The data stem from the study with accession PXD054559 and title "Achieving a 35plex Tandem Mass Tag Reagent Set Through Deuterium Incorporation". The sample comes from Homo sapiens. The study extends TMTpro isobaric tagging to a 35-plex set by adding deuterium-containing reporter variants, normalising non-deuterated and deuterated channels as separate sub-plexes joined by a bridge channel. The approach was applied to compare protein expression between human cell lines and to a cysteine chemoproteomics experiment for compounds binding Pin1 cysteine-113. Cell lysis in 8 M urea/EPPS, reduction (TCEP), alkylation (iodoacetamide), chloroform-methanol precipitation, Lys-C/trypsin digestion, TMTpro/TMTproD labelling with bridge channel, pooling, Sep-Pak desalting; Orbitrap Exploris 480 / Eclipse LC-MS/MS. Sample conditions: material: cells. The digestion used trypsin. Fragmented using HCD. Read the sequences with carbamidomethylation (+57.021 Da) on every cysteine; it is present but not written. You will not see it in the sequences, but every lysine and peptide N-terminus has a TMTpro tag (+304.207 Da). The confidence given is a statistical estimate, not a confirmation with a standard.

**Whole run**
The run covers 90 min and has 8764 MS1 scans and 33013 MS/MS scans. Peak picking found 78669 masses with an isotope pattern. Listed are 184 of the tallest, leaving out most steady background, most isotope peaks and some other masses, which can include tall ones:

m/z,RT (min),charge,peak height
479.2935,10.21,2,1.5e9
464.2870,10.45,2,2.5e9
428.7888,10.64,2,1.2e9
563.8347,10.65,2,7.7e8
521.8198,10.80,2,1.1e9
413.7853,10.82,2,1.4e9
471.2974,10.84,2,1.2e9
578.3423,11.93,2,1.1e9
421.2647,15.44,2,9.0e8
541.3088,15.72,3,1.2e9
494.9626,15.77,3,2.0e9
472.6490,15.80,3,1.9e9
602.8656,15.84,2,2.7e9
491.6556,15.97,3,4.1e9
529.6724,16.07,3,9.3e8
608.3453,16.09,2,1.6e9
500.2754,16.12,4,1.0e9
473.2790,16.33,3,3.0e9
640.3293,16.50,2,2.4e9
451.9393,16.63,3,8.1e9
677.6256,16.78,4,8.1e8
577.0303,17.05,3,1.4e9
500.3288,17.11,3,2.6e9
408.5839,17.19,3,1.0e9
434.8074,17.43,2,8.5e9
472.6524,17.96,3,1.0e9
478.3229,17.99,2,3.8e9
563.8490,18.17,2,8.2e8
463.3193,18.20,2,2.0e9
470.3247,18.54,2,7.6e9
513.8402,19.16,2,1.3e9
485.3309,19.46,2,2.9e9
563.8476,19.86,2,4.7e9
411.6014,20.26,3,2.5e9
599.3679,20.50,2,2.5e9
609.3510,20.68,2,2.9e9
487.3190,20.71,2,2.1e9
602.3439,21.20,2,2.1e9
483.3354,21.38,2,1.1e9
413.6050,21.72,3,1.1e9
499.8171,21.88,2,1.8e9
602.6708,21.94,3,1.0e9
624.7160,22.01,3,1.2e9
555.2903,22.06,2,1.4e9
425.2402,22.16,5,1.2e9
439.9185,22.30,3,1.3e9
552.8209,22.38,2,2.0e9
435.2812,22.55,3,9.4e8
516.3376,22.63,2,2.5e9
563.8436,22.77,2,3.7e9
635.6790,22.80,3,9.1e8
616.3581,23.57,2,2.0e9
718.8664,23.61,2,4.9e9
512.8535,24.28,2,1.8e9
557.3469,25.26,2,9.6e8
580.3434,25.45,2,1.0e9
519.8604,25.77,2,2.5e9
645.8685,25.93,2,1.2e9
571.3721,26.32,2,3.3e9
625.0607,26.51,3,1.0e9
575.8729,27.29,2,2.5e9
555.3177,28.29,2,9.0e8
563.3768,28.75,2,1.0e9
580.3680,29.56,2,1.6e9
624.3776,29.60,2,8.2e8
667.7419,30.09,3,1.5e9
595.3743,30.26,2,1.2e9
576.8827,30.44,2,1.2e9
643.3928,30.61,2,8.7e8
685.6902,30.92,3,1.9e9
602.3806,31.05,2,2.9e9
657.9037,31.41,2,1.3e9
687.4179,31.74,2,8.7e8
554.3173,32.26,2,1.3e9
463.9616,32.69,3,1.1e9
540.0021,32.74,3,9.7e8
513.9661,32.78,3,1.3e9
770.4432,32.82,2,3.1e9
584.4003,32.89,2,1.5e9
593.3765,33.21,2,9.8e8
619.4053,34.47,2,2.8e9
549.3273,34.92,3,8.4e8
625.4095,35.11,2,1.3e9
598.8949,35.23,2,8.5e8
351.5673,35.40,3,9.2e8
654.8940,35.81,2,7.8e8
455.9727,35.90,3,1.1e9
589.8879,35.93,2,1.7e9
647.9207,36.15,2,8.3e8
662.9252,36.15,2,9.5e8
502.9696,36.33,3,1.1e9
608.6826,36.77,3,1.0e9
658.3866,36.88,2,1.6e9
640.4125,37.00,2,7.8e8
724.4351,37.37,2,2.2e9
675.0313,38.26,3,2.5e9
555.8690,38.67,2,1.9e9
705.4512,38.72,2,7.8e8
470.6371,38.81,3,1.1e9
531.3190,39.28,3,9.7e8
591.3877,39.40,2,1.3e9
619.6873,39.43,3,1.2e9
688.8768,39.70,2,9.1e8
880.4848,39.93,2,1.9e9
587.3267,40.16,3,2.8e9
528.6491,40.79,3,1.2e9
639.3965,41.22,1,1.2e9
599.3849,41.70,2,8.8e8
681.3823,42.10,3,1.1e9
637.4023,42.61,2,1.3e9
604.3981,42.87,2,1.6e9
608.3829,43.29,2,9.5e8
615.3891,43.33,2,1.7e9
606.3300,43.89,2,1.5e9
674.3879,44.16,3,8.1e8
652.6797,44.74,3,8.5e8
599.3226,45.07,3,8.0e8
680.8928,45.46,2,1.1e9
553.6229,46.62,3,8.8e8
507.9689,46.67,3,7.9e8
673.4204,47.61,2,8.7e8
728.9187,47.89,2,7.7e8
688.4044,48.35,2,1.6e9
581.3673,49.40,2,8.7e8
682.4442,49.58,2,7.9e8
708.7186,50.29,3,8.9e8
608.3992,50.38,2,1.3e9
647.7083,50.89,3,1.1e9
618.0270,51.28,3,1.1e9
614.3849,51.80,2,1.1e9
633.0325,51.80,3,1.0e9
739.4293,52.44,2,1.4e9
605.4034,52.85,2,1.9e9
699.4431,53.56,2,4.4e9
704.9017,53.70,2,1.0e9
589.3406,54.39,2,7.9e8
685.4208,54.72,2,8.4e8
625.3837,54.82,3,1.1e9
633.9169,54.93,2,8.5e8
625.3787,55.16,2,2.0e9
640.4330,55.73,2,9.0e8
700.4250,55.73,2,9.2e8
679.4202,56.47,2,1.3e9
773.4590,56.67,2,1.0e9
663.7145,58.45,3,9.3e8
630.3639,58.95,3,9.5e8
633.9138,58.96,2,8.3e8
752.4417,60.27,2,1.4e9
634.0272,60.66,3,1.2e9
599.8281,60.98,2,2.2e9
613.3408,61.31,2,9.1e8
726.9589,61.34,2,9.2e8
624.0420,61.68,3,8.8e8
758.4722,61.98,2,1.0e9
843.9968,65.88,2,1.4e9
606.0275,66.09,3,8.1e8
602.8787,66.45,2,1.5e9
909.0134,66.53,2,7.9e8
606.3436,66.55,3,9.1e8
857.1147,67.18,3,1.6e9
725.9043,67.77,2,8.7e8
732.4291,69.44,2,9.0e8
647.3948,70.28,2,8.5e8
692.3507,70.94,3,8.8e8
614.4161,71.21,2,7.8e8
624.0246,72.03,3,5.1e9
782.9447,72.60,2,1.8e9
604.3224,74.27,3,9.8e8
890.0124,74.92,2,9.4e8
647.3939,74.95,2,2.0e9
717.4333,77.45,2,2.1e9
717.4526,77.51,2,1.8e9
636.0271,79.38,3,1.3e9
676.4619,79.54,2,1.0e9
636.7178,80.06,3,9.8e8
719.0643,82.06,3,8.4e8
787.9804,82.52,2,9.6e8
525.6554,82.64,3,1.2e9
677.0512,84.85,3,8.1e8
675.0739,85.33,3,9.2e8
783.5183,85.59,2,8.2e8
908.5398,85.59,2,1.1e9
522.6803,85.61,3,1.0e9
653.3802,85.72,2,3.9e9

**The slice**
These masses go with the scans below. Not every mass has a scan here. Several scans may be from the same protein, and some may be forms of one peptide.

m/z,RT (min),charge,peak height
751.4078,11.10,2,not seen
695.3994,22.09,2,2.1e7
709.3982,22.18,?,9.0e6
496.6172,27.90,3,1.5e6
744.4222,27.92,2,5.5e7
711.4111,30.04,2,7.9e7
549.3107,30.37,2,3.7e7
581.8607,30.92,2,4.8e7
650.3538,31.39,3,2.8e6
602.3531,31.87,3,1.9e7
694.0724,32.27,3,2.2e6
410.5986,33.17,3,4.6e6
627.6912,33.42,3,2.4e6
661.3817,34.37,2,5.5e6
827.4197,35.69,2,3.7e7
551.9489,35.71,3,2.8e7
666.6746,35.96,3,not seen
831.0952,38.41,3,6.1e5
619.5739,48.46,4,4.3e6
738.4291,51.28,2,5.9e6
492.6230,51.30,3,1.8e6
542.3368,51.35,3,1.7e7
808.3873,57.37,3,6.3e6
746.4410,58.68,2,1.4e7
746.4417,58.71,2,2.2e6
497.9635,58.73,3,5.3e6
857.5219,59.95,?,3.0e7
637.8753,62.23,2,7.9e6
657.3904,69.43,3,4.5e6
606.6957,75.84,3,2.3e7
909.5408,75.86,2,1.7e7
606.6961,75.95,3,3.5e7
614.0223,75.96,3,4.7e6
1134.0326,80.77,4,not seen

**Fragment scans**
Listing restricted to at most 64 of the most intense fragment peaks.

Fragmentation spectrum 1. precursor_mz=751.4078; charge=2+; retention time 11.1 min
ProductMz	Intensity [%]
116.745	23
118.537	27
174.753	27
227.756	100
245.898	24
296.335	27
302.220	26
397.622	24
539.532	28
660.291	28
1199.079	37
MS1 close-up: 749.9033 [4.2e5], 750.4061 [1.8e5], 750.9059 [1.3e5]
What it could be: not identified

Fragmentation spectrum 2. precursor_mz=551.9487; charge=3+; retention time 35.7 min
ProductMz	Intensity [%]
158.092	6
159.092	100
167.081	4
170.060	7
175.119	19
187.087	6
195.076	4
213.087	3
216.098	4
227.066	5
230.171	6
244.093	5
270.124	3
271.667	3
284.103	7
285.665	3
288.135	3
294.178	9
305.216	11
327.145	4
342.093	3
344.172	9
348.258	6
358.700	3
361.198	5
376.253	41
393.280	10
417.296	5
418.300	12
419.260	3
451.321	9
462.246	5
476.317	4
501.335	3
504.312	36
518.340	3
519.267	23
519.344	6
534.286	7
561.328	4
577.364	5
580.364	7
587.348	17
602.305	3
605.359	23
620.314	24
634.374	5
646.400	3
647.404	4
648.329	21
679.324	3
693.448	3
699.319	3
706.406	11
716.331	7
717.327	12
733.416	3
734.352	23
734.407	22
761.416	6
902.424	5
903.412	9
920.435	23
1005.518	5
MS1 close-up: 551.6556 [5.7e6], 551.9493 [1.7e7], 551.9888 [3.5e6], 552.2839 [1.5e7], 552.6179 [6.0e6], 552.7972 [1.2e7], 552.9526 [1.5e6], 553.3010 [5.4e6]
What it could be:
1. AQTEWNTGTWR | 0.99
Assignments:
- y1-NH3, 158.092
- imm(W), 159.092
- y1, 175.119
- int NT, 216.098
- int TW-H2O, 270.124
- int TW, 288.135
- tag ion, 305.216
- y2-NH3, 344.172
- a1, 348.258
- y2, 361.198
- b1, 376.253
- y3, 462.246
- a2, 476.317
- b2, 504.312
- y4, 519.267
- a3, 577.364
- b3-H2O, 587.348
- y5-H2O, 602.305
- b3, 605.359
- y5, 620.314
- a4, 706.406
- y6-NH3, 717.327
- y6, 734.352
- b4, 734.407
- y7-H2O, 902.424
- y7-NH3, 903.412
- y7, 920.435

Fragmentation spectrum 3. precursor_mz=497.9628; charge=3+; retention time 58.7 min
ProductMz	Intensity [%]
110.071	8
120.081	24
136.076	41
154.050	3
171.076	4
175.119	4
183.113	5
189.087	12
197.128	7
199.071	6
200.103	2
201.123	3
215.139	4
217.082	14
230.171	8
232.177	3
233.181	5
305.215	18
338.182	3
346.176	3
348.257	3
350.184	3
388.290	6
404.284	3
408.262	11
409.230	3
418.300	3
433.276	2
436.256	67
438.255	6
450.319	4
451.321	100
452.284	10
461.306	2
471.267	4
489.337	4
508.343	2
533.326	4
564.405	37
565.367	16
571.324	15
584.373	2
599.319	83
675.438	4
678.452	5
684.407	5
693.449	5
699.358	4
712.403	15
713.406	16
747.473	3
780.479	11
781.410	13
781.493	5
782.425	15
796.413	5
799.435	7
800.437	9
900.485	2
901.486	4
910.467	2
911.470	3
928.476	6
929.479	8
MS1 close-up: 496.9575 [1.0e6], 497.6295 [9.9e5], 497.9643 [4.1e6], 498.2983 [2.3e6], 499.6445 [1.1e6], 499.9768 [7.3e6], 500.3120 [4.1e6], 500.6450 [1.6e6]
What it could be:
1. MYISELK | 0.99
Assignments:
- imm(Y), 136.076
- int IS-H2O, 183.113
- int SE-CO, 189.087
- int SE-H2O, 199.071
- int IS, 201.123
- int SE, 217.082
- tag ion, 305.215
- a1, 408.262
- b1, 436.256
- y1, 451.321
- y2, 564.405
- a2, 571.324
- b2, 599.319
- y3-H2O, 675.438
- a3, 684.407
- y3, 693.449
- b3, 712.403
- y4, 780.479
- b4, 799.435
- a5, 900.485
- b5-H2O, 910.467
- b5, 928.476

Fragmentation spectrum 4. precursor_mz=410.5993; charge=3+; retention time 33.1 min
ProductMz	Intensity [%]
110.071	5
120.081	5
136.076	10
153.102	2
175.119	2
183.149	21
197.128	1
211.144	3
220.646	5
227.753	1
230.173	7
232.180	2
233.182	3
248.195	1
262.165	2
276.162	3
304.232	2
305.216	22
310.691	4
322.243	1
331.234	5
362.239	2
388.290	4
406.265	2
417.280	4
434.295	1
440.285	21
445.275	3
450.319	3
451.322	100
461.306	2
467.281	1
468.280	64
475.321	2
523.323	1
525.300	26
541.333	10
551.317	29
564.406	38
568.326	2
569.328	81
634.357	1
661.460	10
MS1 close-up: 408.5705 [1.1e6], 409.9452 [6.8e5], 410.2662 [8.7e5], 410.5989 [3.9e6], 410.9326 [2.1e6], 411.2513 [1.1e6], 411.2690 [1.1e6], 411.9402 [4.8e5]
What it could be: no reliable match

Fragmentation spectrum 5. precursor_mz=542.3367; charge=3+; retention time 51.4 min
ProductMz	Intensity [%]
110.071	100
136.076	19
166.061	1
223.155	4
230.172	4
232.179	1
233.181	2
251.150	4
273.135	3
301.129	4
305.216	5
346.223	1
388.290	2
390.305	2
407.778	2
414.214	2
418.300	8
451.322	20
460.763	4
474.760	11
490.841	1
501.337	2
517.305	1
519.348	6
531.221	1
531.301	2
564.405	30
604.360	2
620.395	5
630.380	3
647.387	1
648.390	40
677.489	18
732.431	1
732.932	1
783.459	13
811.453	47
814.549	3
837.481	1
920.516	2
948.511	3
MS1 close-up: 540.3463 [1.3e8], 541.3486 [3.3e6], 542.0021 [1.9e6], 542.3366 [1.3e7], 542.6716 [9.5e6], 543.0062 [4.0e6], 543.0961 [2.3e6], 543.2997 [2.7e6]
What it could be:
1. ITEYHLLK | 0.99
Assignments:
- imm(H), 110.071
- imm(Y), 136.076
- int HL-CO, 223.155
- int HL, 251.150
- int YH-CO, 273.135
- int YH, 301.129
- tag ion, 305.216
- a1, 390.305
- y4 2+, 407.778
- int YHL, 414.214
- b1, 418.300
- y1, 451.322
- b5 2+, 474.760
- b2-H2O, 501.337
- b2, 519.348
- int TEYH, 531.221
- b6 2+, 531.301
- y2, 564.405
- y7 2+, 604.360
- a3, 620.395
- b3-H2O, 630.380
- b3, 648.390
- y3, 677.489
- a4, 783.459
- b4, 811.453
- y4, 814.549
- a5, 920.516
- b5, 948.511

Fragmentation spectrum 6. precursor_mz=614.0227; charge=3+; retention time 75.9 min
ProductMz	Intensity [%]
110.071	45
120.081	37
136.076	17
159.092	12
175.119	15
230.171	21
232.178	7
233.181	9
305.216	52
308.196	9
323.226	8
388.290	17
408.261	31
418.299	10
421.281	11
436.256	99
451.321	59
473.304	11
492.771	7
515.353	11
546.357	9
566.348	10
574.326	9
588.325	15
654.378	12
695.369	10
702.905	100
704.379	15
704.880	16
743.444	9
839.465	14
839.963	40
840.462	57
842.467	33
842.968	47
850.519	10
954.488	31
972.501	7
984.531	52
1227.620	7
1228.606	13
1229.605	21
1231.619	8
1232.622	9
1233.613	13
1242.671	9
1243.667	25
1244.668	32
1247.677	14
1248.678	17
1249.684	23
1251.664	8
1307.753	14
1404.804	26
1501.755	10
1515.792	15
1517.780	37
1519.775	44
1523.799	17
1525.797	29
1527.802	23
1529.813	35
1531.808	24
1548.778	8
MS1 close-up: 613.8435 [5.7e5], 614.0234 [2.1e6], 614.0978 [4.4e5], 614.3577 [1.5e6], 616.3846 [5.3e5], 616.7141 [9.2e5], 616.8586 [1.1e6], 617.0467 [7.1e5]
What it could be:
1. MPPLIPAEVDK, carrying a sodium ion in place of a proton (+21.982 Da) at an undetermined site | 0.90
Assignments:
- tag ion, 305.216
- int PPL, 308.196
- a1, 408.261
- int PPLI, 421.281
- b1, 436.256
- y1, 451.321
- y6 2+, 492.771
- y2, 566.348
- y9 2+, 654.378
- y10 2+, 702.905
- b4, 743.444
- y6, 984.531
- y9, 1307.753
- y10, 1404.804

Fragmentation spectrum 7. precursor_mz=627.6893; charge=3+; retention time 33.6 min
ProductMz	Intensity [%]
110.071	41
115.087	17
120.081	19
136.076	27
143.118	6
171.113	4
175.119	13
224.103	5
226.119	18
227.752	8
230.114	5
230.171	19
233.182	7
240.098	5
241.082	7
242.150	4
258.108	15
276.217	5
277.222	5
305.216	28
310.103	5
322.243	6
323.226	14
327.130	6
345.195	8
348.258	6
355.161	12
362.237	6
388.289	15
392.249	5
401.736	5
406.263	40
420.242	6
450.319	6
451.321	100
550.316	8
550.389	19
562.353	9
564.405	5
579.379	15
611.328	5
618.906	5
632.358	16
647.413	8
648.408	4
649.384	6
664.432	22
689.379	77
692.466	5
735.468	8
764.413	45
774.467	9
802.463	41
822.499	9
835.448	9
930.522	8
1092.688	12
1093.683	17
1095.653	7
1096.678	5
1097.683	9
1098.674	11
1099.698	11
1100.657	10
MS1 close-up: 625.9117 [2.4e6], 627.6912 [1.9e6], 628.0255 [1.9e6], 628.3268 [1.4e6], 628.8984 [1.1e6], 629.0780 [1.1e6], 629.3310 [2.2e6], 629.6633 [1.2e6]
What it could be:
1. TPEGLQESANVK | 0.99
Assignments:
- tag ion, 305.216
- b1, 406.263
- y1, 451.321
- y2, 550.389
- b3, 632.358
- y3, 664.432
- b4, 689.379
- y4, 735.468
- a5, 774.467
- b5, 802.463
- y5, 822.499
- b6, 930.522

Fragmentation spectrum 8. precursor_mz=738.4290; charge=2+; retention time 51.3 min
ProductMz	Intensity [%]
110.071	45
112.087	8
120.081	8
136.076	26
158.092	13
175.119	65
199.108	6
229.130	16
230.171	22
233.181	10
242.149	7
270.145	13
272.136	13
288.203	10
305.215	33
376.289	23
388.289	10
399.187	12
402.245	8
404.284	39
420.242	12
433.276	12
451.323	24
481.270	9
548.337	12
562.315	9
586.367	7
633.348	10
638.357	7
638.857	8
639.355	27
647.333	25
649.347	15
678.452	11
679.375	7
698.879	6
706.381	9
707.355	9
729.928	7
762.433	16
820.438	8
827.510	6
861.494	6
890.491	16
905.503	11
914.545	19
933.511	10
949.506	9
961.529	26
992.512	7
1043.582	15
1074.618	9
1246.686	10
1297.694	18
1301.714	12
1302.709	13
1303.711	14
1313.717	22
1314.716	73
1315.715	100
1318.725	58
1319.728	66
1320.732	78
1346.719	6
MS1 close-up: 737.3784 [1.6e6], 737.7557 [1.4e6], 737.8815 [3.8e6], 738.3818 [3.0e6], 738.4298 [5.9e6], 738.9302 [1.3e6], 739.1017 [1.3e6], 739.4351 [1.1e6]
What it could be:
1. QESLQAILNR | 0.99
Assignments:
- imm(R-NH3), 112.087
- y1-NH3, 158.092
- y1, 175.119
- y2-NH3, 272.136
- tag ion, 305.215
- y3, 402.245
- b1, 433.276
- b2, 562.315
- y5, 586.367
- b3, 649.347
- b4, 762.433
- y7, 827.510
- b5, 890.491
- y8, 914.545
- b6, 961.529
- y9, 1043.582
- b7, 1074.618

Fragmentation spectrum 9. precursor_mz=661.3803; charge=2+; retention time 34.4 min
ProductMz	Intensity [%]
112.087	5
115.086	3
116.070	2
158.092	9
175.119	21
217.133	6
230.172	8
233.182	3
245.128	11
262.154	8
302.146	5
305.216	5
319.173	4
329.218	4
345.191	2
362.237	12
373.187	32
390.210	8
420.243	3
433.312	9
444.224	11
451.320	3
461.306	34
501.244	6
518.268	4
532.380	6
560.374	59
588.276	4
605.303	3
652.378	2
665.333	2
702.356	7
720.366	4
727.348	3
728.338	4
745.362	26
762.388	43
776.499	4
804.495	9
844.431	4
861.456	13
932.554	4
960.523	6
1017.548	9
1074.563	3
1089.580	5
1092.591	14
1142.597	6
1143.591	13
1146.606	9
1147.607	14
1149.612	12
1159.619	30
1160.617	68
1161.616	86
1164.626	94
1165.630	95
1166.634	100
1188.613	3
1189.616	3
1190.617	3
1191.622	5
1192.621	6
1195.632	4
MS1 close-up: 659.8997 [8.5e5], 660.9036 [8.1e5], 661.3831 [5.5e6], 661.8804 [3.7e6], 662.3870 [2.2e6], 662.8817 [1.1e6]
What it could be:
1. GVVPFQAGSR | 0.99
Assignments:
- imm(R-NH3), 112.087
- y1-NH3, 158.092
- y1, 175.119
- y2-NH3, 245.128
- y2, 262.154
- y3-NH3, 302.146
- tag ion, 305.216
- y3, 319.173
- b1, 362.237
- y4-NH3, 373.187
- y4, 390.210
- a2, 433.312
- int PFQA, 444.224
- b2, 461.306
- y5-NH3, 501.244
- y5, 518.268
- a3, 532.380
- b3, 560.374
- int PFQAGS, 588.276
- parent-H2O 2+, 652.378
- y6, 665.333
- y7-NH3, 745.362
- y7, 762.388
- a5, 776.499
- b5, 804.495
- y8-NH3, 844.431
- y8, 861.456
- b6, 932.554
- y9, 960.523

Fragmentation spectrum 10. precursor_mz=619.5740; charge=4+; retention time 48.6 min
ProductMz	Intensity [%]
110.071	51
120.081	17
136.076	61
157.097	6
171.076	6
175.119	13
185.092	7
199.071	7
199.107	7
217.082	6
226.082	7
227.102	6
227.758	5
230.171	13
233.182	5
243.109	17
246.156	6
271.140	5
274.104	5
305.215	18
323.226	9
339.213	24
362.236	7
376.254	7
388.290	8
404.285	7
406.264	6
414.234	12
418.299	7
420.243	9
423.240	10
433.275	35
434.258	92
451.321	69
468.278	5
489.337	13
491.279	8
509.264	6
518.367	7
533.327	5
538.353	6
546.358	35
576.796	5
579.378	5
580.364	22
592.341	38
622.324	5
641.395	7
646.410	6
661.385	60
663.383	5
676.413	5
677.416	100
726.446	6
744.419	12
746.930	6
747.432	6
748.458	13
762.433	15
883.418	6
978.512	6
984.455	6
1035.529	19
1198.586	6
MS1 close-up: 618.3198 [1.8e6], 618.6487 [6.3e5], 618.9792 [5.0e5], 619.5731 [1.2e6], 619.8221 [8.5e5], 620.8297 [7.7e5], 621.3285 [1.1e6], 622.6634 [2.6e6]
What it could be:
1. GALDTTDGYMGVNQAPEK | 0.99
Assignments:
- imm(Y), 136.076
- int GV, 157.097
- int DT-H2O, 199.071
- int PE-CO, 199.107
- int DT, 217.082
- int PE, 227.102
- int NQ, 243.109
- int GVN, 271.140
- int TDG, 274.104
- tag ion, 305.215
- y3 2+, 339.213
- b1, 362.236
- b2, 433.275
- y1, 451.321
- a3, 518.367
- b3, 546.358
- y2, 580.364
- b4, 661.385
- y3, 677.416
- b5-H2O, 744.419
- y4, 748.458
- b5, 762.433
- b7, 978.512
- b8, 1035.529
- b9, 1198.586

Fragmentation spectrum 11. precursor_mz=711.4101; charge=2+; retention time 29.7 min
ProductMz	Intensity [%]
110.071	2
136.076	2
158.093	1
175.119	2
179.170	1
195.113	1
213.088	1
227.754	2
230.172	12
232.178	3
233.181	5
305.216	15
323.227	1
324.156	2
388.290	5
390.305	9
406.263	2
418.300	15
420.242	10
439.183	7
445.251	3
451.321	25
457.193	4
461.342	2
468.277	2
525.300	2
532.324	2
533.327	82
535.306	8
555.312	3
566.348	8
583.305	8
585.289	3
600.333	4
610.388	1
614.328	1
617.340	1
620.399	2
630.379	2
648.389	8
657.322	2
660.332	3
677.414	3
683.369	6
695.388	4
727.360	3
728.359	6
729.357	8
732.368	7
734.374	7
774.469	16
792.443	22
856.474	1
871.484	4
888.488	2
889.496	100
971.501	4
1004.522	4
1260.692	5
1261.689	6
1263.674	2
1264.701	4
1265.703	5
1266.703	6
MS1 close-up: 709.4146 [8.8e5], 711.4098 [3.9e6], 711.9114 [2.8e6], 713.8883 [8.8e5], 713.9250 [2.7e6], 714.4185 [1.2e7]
What it could be:
1. LDPPEDK | 0.99
Assignments:
- int PP, 195.113
- int DP, 213.088
- tag ion, 305.216
- int PPE, 324.156
- a1, 390.305
- b1, 418.300
- int DPPE, 439.183
- y5 2+, 445.251
- y1, 451.321
- b2, 533.327
- y2, 566.348
- b3, 630.379
- y3, 695.388
- y4, 792.443
- b5, 856.474
- y5-H2O, 871.484
- y5, 889.496
- b6, 971.501
- y6, 1004.522

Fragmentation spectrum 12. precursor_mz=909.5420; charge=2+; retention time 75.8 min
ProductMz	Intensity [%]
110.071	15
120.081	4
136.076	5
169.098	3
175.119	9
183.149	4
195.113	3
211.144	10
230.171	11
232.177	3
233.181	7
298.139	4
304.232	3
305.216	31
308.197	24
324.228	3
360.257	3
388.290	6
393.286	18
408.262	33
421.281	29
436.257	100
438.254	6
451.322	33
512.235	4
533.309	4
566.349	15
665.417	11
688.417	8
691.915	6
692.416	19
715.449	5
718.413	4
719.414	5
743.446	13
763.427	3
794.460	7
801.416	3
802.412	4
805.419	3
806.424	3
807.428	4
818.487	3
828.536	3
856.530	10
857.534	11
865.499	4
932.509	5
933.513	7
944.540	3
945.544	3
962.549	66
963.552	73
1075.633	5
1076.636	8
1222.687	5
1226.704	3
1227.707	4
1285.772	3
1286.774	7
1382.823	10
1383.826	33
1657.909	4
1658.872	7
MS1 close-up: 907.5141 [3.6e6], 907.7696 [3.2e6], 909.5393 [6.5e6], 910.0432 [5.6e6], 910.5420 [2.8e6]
Compared with scan 6, the neutral mass is about 21.98 Da lighter. Shared peaks include scan 6's b1, b4, y1 and y2. Shifted by that mass, divided by the ion's charge: scan 6's y6 to 962.549, y9 to 1285.772, y10 to 1382.823, y10 2+ to 691.915.
What it could be:
1. MPPLIPAEVDK | 0.99
Assignments:
- int PA, 169.098
- int PL-CO, 183.149
- int PP, 195.113
- int PL, 211.144
- int PAE, 298.139
- tag ion, 305.216
- int PPL, 308.197
- int PLI, 324.228
- a1, 408.262
- int PPLI, 421.281
- b1, 436.257
- y1, 451.322
- int PAEVD, 512.235
- b2, 533.309
- y2, 566.349
- y3, 665.417
- y10 2+, 691.915
- a4, 715.449
- b4, 743.446
- y4, 794.460
- a5, 828.536
- b5, 856.530
- y5, 865.499
- y6-H2O, 944.540
- y6-H2O isotope, 945.544
- y6, 962.549
- y6 isotope, 963.552
- y7, 1075.633
- y9, 1285.772
- y10, 1382.823

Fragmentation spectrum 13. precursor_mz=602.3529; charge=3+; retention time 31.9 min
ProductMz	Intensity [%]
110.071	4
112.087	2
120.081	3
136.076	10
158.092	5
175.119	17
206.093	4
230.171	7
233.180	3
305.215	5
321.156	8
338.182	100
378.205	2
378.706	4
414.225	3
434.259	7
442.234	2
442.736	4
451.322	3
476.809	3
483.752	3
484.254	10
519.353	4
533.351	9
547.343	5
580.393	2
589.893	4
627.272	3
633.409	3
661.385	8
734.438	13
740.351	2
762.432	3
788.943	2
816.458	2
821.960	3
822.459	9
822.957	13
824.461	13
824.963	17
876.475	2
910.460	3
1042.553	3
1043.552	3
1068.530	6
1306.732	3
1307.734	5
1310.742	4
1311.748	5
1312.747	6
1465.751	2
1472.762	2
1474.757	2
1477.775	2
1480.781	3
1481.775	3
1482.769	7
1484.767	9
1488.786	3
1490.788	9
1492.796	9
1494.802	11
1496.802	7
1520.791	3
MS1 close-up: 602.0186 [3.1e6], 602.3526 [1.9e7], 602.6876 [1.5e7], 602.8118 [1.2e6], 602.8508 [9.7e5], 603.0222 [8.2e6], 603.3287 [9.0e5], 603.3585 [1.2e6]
What it could be:
1. KGTGLLSSDYR | 0.99
Assignments:
- imm(R-NH3), 112.087
- imm(Y), 136.076
- y1-NH3, 158.092
- y1, 175.119
- tag ion, 305.215
- y2-NH3, 321.156
- y2, 338.182
- b4 2+, 476.809
- b5 2+, 533.351
- b6 2+, 589.893
- y5, 627.272
- b7 2+, 633.409
- b9 2+, 734.438
- y6, 740.351
- y8, 910.460
- y10, 1068.530

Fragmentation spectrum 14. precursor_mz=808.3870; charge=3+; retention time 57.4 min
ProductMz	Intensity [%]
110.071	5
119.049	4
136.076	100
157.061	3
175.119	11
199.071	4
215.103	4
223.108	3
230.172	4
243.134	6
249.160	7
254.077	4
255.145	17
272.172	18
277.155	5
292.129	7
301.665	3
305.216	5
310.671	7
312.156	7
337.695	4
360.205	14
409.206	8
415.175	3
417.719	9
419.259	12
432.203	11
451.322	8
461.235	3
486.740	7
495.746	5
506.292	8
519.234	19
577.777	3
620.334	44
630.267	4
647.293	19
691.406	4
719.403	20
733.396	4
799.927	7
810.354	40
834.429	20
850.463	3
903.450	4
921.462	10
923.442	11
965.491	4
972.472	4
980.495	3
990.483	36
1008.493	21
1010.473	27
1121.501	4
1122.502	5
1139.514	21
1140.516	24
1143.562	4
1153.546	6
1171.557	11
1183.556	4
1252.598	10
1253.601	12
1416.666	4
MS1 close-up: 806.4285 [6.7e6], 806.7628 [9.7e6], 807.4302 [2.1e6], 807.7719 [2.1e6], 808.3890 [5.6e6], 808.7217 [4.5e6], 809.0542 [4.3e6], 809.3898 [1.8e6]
What it could be:
1. NSNVDSSYLESLYQSCPR | 0.99
Assignments:
- imm(Y), 136.076
- y1, 175.119
- int VD, 215.103
- int LE, 243.134
- int YL-CO, 249.160
- y2-NH3, 255.145
- y2, 272.172
- int YL, 277.155
- int YQ, 292.129
- tag ion, 305.216
- y3-NH3, 415.175
- b1, 419.259
- y3, 432.203
- b2, 506.292
- y4, 519.234
- b3, 620.334
- y5-NH3, 630.267
- y5, 647.293
- a4, 691.406
- b4, 719.403
- y6, 810.354
- b5, 834.429
- b6-H2O, 903.450
- b6, 921.462
- y7, 923.442
- a7, 980.495
- b7-H2O, 990.483
- b7, 1008.493
- y8, 1010.473
- y9-H2O, 1121.501
- y9, 1139.514
- y9 isotope, 1140.516
- a8, 1143.562
- b8-H2O, 1153.546
- b8, 1171.557
- y10, 1252.598
- y10 isotope, 1253.601

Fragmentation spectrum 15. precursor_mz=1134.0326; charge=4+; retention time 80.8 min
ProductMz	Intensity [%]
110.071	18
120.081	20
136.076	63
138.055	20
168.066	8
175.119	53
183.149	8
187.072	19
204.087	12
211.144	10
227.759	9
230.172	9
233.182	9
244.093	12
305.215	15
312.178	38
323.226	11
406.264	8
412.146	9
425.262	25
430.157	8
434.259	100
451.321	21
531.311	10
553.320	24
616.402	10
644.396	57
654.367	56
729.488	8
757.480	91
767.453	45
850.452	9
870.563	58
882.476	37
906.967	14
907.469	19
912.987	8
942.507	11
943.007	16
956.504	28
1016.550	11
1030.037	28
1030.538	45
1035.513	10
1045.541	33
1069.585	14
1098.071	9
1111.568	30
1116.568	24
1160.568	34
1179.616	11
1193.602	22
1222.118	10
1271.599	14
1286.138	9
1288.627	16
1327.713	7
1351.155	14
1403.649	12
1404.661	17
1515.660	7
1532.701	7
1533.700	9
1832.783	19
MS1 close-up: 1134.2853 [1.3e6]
What it could be:
1. EPLLLPEDDTRDNVFYYGEEGGGEEDQDYDITQLHR with an M+1 precursor | 0.99
Assignments:
- imm(H), 110.071
- imm(F), 120.081
- imm(Y), 136.076
- y1, 175.119
- int PL-CO, 183.149
- int GE, 187.072
- int PL, 211.144
- int DQ, 244.093
- tag ion, 305.215
- y2, 312.178
- a1, 406.264
- y3, 425.262
- b1, 434.259
- b2, 531.311
- y4, 553.320
- a3, 616.402
- b3, 644.396
- y5, 654.367
- a4, 729.488
- b4, 757.480
- y6, 767.453
- b5, 870.563
- y7, 882.476
- b13 2+, 906.967
- b13 2+ isotope, 907.469
- b14 2+, 956.504
- b15 2+, 1030.037
- b15 2+ isotope, 1030.538
- y8, 1045.541
- b16 2+, 1111.568
- y9, 1160.568
- y10-NH3, 1271.599
- b19 2+, 1286.138
- y10, 1288.627
- y11, 1403.649
- y11 isotope, 1404.661
- y12-NH3, 1515.660
- y12, 1532.701
- y12 isotope, 1533.700

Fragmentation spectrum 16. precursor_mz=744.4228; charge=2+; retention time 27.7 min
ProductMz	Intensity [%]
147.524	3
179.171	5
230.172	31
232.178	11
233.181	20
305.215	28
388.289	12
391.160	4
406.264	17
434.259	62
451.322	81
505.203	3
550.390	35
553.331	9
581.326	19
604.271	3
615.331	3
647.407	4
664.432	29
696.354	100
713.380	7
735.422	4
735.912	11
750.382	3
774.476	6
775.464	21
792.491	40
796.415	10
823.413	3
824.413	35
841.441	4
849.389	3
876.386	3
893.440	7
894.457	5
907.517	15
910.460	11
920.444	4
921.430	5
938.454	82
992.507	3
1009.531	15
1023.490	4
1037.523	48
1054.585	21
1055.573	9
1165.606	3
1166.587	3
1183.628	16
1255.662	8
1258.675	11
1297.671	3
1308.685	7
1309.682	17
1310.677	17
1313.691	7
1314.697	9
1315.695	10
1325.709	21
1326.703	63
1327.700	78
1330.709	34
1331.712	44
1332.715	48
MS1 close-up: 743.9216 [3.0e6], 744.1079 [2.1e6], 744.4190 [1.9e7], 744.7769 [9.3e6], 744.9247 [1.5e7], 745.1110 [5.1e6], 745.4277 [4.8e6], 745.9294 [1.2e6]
What it could be:
1. EFDQNVK | 0.99
Assignments:
- tag ion, 305.215
- int FDQ, 391.160
- a1, 406.264
- b1, 434.259
- y1, 451.322
- int FDQN, 505.203
- y2, 550.390
- a2, 553.331
- b2, 581.326
- y3-NH3, 647.407
- y3, 664.432
- b3, 696.354
- parent-H2O 2+, 735.422
- parent-NH3 2+, 735.912
- y4-H2O, 774.476
- y4-NH3, 775.464
- y4, 792.491
- a4, 796.415
- b4, 824.413
- y5, 907.517
- a5, 910.460
- b5-H2O, 920.444
- b5-NH3, 921.430
- b5, 938.454
- a6, 1009.531
- b6, 1037.523
- y6, 1054.585

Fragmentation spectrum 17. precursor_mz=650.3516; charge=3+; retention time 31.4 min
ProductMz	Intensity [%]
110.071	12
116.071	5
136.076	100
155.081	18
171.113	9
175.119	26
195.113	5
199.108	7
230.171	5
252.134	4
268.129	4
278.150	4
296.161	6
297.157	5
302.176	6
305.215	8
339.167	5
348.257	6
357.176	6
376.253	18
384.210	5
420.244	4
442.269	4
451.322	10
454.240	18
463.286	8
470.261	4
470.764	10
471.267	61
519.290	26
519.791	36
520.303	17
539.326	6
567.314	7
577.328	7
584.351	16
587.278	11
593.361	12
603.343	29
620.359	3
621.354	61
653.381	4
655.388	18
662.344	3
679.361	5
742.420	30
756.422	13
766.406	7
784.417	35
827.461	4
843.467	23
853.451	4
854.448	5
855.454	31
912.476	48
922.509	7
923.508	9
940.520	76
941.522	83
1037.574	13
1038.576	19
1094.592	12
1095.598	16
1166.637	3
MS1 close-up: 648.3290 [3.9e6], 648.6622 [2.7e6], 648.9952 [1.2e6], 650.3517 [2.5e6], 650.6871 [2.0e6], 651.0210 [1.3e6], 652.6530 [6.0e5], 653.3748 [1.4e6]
What it could be:
1. ASGTYAGPPTSALPAQR | 0.99
Assignments:
- imm(Y), 136.076
- int GP, 155.081
- int PT-CO, 171.113
- y1, 175.119
- int PP, 195.113
- int PT, 199.108
- int GPP, 252.134
- int PPT-H2O, 278.150
- int PPT, 296.161
- int PAQ, 297.157
- tag ion, 305.215
- a1, 348.257
- int PTSA, 357.176
- b1, 376.253
- y4-NH3, 454.240
- b2, 463.286
- int PTSAL, 470.261
- y9 2+, 470.764
- y4, 471.267
- y10 2+, 519.290
- b3, 520.303
- int PPTSAL, 567.314
- y5, 584.351
- a4, 593.361
- b4-H2O, 603.343
- b4, 621.354
- y6, 655.388
- y7, 742.420
- a5, 756.422
- b5-H2O, 766.406
- b5, 784.417
- a6, 827.461
- y8, 843.467
- b6, 855.454
- b7, 912.476
- y9-H2O, 922.509
- y9, 940.520
- y9 isotope, 941.522
- y10, 1037.574
- y11, 1094.592
- y11 isotope, 1095.598

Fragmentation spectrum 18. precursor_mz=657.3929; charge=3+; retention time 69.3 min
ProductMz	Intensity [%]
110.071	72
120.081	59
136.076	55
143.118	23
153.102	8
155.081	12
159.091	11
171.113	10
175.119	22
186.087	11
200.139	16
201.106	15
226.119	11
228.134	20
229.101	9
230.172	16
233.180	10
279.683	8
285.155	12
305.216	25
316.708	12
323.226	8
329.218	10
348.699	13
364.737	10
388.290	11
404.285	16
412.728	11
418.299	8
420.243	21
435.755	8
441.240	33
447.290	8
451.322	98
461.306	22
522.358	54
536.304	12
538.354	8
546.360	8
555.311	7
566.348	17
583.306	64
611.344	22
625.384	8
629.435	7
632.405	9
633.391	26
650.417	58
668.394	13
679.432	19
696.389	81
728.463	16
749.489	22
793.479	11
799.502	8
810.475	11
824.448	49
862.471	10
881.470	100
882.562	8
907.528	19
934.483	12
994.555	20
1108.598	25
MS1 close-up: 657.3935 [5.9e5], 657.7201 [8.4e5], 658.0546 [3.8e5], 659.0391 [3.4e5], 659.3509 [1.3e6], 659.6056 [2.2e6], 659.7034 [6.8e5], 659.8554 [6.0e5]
What it could be:
1. N[Deamidated]YIQGINLVQAK | 0.99
Assignments:
- imm(Y), 136.076
- int GI-CO, 143.118
- int GI, 171.113
- int QG, 186.087
- int IN-CO, 200.139
- int IN, 228.134
- int GIN, 285.155
- tag ion, 305.216
- b1, 420.243
- y1, 451.322
- y2, 522.358
- a2, 555.311
- b2, 583.306
- y3-H2O, 632.405
- y3-NH3, 633.391
- y3, 650.417
- a3, 668.394
- b3, 696.389
- y4, 749.489
- b4, 824.448
- b5, 881.470
- b6, 994.555
- b7, 1108.598

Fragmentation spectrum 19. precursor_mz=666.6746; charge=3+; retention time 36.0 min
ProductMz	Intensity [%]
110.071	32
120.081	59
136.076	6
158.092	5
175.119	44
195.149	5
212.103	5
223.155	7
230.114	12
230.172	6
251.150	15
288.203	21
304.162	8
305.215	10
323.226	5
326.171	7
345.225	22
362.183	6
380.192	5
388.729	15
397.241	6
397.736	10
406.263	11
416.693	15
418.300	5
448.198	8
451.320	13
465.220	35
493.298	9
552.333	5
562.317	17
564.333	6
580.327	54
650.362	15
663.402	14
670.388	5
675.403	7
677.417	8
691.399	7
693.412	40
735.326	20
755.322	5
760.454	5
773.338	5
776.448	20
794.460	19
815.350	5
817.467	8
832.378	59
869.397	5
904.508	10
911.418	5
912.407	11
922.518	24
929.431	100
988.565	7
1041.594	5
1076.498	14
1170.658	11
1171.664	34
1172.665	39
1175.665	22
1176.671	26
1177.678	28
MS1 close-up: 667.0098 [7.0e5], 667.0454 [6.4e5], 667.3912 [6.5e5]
What it could be:
1. TSSLTQFPPSQSEER | 0.99
Assignments:
- imm(F), 120.081
- y1-NH3, 158.092
- y1, 175.119
- int TQ-H2O, 212.103
- int TQ, 230.114
- y2, 304.162
- tag ion, 305.215
- b1, 406.263
- y7 2+, 416.693
- y8 2+, 465.220
- b2, 493.298
- a3, 552.333
- b3-H2O, 562.317
- b3, 580.327
- b4-H2O, 675.403
- b4, 693.412
- y6, 735.326
- b5-H2O, 776.448
- b5, 794.460
- y7-NH3, 815.350
- y7, 832.378
- b6-H2O, 904.508
- y8-H2O, 911.418
- y8-NH3, 912.407
- b6, 922.518
- y8, 929.431
- y9, 1076.498
Probably mixed in: TASVPLDAVR, charge 2, m/z 666.90; its peaks: y3 345.225, b3 564.333, b4 663.402, y6 670.388, b5 760.454, b7 988.565

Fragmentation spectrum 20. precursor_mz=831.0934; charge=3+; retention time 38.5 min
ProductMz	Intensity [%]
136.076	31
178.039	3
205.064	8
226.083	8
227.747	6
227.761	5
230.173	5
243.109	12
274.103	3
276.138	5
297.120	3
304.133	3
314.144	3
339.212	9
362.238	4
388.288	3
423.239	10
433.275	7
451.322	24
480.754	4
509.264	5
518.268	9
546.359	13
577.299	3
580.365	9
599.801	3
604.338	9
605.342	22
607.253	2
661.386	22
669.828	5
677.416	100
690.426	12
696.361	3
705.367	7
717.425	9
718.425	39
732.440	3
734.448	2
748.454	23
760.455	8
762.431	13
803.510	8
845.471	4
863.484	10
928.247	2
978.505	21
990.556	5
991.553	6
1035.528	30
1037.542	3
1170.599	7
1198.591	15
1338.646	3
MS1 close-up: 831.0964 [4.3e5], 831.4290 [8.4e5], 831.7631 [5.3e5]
Relative to scan 10, the neutral mass is about 15.99 Da heavier. The peaks in common include that scan's b7, b8, b9, y1, y2, y3, y3 2+ and y4.
What it could be:
1. GALDTTDGYM[Oxidation]GVNQAPEK | 0.99
Assignments:
- imm(Y), 136.076
- int M[Oxidation]G, 205.064
- int NQ, 243.109
- int TDG, 274.103
- int M[Oxidation]GV, 304.133
- int NQA, 314.144
- y3 2+, 339.212
- b1, 362.238
- b2, 433.275
- y1, 451.322
- b3, 546.359
- y2, 580.365
- b4, 661.386
- y3, 677.416
- y4, 748.454
- b5, 762.431
- b6-H2O, 845.471
- b6, 863.484
- b7, 978.505
- y6, 990.556
- y6 isotope, 991.553
- b8, 1035.528
- a9, 1170.599
- b9, 1198.591
- b11-CH4SO, 1338.646

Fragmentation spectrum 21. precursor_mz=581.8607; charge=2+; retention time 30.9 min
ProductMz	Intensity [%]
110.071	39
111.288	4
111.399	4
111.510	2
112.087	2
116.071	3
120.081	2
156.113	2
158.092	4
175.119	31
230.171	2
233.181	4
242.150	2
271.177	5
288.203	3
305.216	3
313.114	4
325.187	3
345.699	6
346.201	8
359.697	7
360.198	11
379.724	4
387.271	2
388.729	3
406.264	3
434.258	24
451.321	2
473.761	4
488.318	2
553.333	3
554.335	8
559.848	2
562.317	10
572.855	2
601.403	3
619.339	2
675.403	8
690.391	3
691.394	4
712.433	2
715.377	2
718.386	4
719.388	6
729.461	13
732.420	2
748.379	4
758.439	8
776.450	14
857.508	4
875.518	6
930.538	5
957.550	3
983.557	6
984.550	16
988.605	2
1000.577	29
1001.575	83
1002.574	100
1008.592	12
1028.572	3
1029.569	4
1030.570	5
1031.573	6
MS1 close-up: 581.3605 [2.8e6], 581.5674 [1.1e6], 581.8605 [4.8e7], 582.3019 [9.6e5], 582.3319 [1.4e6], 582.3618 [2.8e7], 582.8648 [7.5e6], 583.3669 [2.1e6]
What it could be:
1. EQLTVIR | 0.99
Assignments:
- imm(R-NH3), 112.087
- y1-NH3, 158.092
- y1, 175.119
- y2-NH3, 271.177
- y2, 288.203
- tag ion, 305.216
- y3, 387.271
- a1, 406.264
- b1, 434.258
- y4, 488.318
- b2, 562.317
- parent-H2O 2+, 572.855
- y5, 601.403
- b3, 675.403
- y6-NH3, 712.433
- y6, 729.461
- b4-H2O, 758.439
- b4, 776.450
- b5-H2O, 857.508
- b5, 875.518
- b6, 988.605

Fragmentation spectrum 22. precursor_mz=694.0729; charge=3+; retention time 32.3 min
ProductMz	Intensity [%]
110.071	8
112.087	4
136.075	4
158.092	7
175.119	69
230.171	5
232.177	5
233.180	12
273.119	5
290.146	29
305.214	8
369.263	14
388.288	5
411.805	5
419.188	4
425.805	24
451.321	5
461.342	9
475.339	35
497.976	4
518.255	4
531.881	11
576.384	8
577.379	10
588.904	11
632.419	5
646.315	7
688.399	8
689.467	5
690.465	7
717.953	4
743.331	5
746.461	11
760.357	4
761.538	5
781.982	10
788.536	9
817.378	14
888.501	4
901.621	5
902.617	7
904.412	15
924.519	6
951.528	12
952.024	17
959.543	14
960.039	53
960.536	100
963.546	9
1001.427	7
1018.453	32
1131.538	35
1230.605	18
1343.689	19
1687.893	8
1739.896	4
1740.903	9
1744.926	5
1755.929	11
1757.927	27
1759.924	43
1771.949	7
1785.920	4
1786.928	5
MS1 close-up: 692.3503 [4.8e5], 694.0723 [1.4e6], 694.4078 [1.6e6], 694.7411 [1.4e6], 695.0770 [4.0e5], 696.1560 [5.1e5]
What it could be:
1. KLVINSGNGAVEDR | 0.99
Assignments:
- imm(R-NH3), 112.087
- y1-NH3, 158.092
- y1, 175.119
- y2-NH3, 273.119
- y2, 290.146
- tag ion, 305.214
- b1 2+, 369.263
- y3, 419.188
- b2 2+, 425.805
- b3 2+, 475.339
- y4, 518.255
- b4 2+, 531.881
- b5 2+, 588.904
- b6 2+, 632.419
- y6, 646.315
- parent-NH3 3+, 688.399
- b8 2+, 717.953
- y7-NH3, 743.331
- b9 2+, 746.461
- y7, 760.357
- b10 2+, 781.982
- y8, 817.378
- y9, 904.412
- y10-NH3, 1001.427
- y10, 1018.453
- y11, 1131.538
- y12, 1230.605
- y13, 1343.689

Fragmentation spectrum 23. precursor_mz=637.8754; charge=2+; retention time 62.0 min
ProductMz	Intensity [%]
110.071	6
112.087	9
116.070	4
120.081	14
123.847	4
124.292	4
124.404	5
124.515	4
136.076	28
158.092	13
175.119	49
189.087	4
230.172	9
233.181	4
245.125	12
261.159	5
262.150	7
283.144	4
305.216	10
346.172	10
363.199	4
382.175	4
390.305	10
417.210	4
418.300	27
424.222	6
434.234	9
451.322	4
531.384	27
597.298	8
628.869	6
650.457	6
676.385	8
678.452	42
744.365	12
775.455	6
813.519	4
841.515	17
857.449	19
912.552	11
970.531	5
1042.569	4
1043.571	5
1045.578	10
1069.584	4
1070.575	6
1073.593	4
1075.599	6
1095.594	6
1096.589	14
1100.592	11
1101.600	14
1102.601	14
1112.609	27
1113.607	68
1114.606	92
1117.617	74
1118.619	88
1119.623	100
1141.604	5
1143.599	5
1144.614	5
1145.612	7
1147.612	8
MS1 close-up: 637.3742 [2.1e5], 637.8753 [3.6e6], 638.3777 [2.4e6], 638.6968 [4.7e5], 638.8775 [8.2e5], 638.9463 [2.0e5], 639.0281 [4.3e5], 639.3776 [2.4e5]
What it could be:
1. LLFYATSR | 0.99
Assignments:
- imm(R-NH3), 112.087
- imm(F), 120.081
- imm(Y), 136.076
- y1-NH3, 158.092
- y1, 175.119
- y2-NH3, 245.125
- y2, 262.150
- tag ion, 305.216
- y3-NH3, 346.172
- y3, 363.199
- int FYA, 382.175
- a1, 390.305
- y4-NH3, 417.210
- b1, 418.300
- int LFY, 424.222
- y4, 434.234
- b2, 531.384
- y5, 597.298
- parent-H2O 2+, 628.869
- a3, 650.457
- b3, 678.452
- y6, 744.365
- a4, 813.519
- b4, 841.515
- y7, 857.449
- b5, 912.552

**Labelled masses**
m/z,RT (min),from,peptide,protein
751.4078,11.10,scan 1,unknown,-
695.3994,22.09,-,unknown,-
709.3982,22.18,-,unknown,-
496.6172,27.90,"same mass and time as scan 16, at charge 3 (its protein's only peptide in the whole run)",EFDQNVK,CHORDC1 (rests on one peptide)
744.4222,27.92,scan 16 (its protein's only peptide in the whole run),EFDQNVK,CHORDC1 (rests on one peptide)
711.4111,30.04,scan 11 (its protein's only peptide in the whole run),LDPPEDK,RBM22 (rests on one peptide)
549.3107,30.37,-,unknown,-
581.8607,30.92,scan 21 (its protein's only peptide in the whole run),EQLTVIR,CDH3 (rests on one peptide)
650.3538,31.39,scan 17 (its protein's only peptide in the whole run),ASGTYAGPPTSALPAQR,AHDC1 (rests on one peptide)
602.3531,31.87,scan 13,KGTGLLSSDYR,ZC3HAV1
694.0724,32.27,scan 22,KLVINSGNGAVEDR,CD44
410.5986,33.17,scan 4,unknown,-
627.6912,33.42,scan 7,TPEGLQESANVK,MACF1
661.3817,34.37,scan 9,GVVPFQAGSR,ZC3HAV1
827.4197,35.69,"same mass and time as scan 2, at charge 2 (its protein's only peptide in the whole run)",AQTEWNTGTWR,SCAMP4 (rests on one peptide)
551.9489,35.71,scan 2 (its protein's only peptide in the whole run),AQTEWNTGTWR,SCAMP4 (rests on one peptide)
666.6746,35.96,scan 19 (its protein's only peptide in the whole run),TSSLTQFPPSQSEER,RANBP3 (rests on one peptide)
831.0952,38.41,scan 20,GALDTTDGYM[Oxidation]GVNQAPEK,MACF1
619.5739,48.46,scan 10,GALDTTDGYMGVNQAPEK,MACF1
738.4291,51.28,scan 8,QESLQAILNR,MACF1
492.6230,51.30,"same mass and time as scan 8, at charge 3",QESLQAILNR,MACF1
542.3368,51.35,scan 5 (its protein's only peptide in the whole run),ITEYHLLK,RBM18 (rests on one peptide)
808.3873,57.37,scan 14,NSNVDSSYLESLYQSCPR,ZC3HAV1
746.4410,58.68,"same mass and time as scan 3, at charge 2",MYISELK,MACF1
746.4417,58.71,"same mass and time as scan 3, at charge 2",MYISELK,MACF1
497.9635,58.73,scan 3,MYISELK,MACF1
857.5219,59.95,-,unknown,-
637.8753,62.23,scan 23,LLFYATSR,ZC3HAV1
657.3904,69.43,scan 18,N[Deamidated]YIQGINLVQAK,MRPL12
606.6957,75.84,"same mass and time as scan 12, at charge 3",MPPLIPAEVDK,MACF1
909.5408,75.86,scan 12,MPPLIPAEVDK,MACF1
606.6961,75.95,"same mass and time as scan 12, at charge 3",MPPLIPAEVDK,MACF1
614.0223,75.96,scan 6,"MPPLIPAEVDK, carrying a sodium ion in place of a proton (+21.982 Da) at an undetermined site",MACF1
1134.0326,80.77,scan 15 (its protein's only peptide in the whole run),EPLLLPEDDTRDNVFYYGEEGGGEEDQDYDITQLHR with an M+1 precursor,CDH3 (rests on one peptide)

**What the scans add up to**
- Scans 3, 6, 7, 8, 10, 12 and 20: 5 peptides of Microtubule-actin cross-linking factor 1, isoforms 1/2/3/4/5 (MACF1, Q9UPN3). These scans cover residues 1048-1054, 2020-2031, 3787-3804, 4457-4466 and 5916-5926 of its 7388 residues.
- Scans 9, 13, 14 and 23: 4 peptides of Zinc finger CCCH-type antiviral protein 1 (ZC3HAV1, Q7Z2W4). These scans cover residues 401-411, 630-657 and 784-791 of its 902 residues.
- Scans 15 and 21: 2 peptides of Cadherin-3 (CDH3, P22223). These scans cover residues 628-634 and 685-720 of its 829 residues.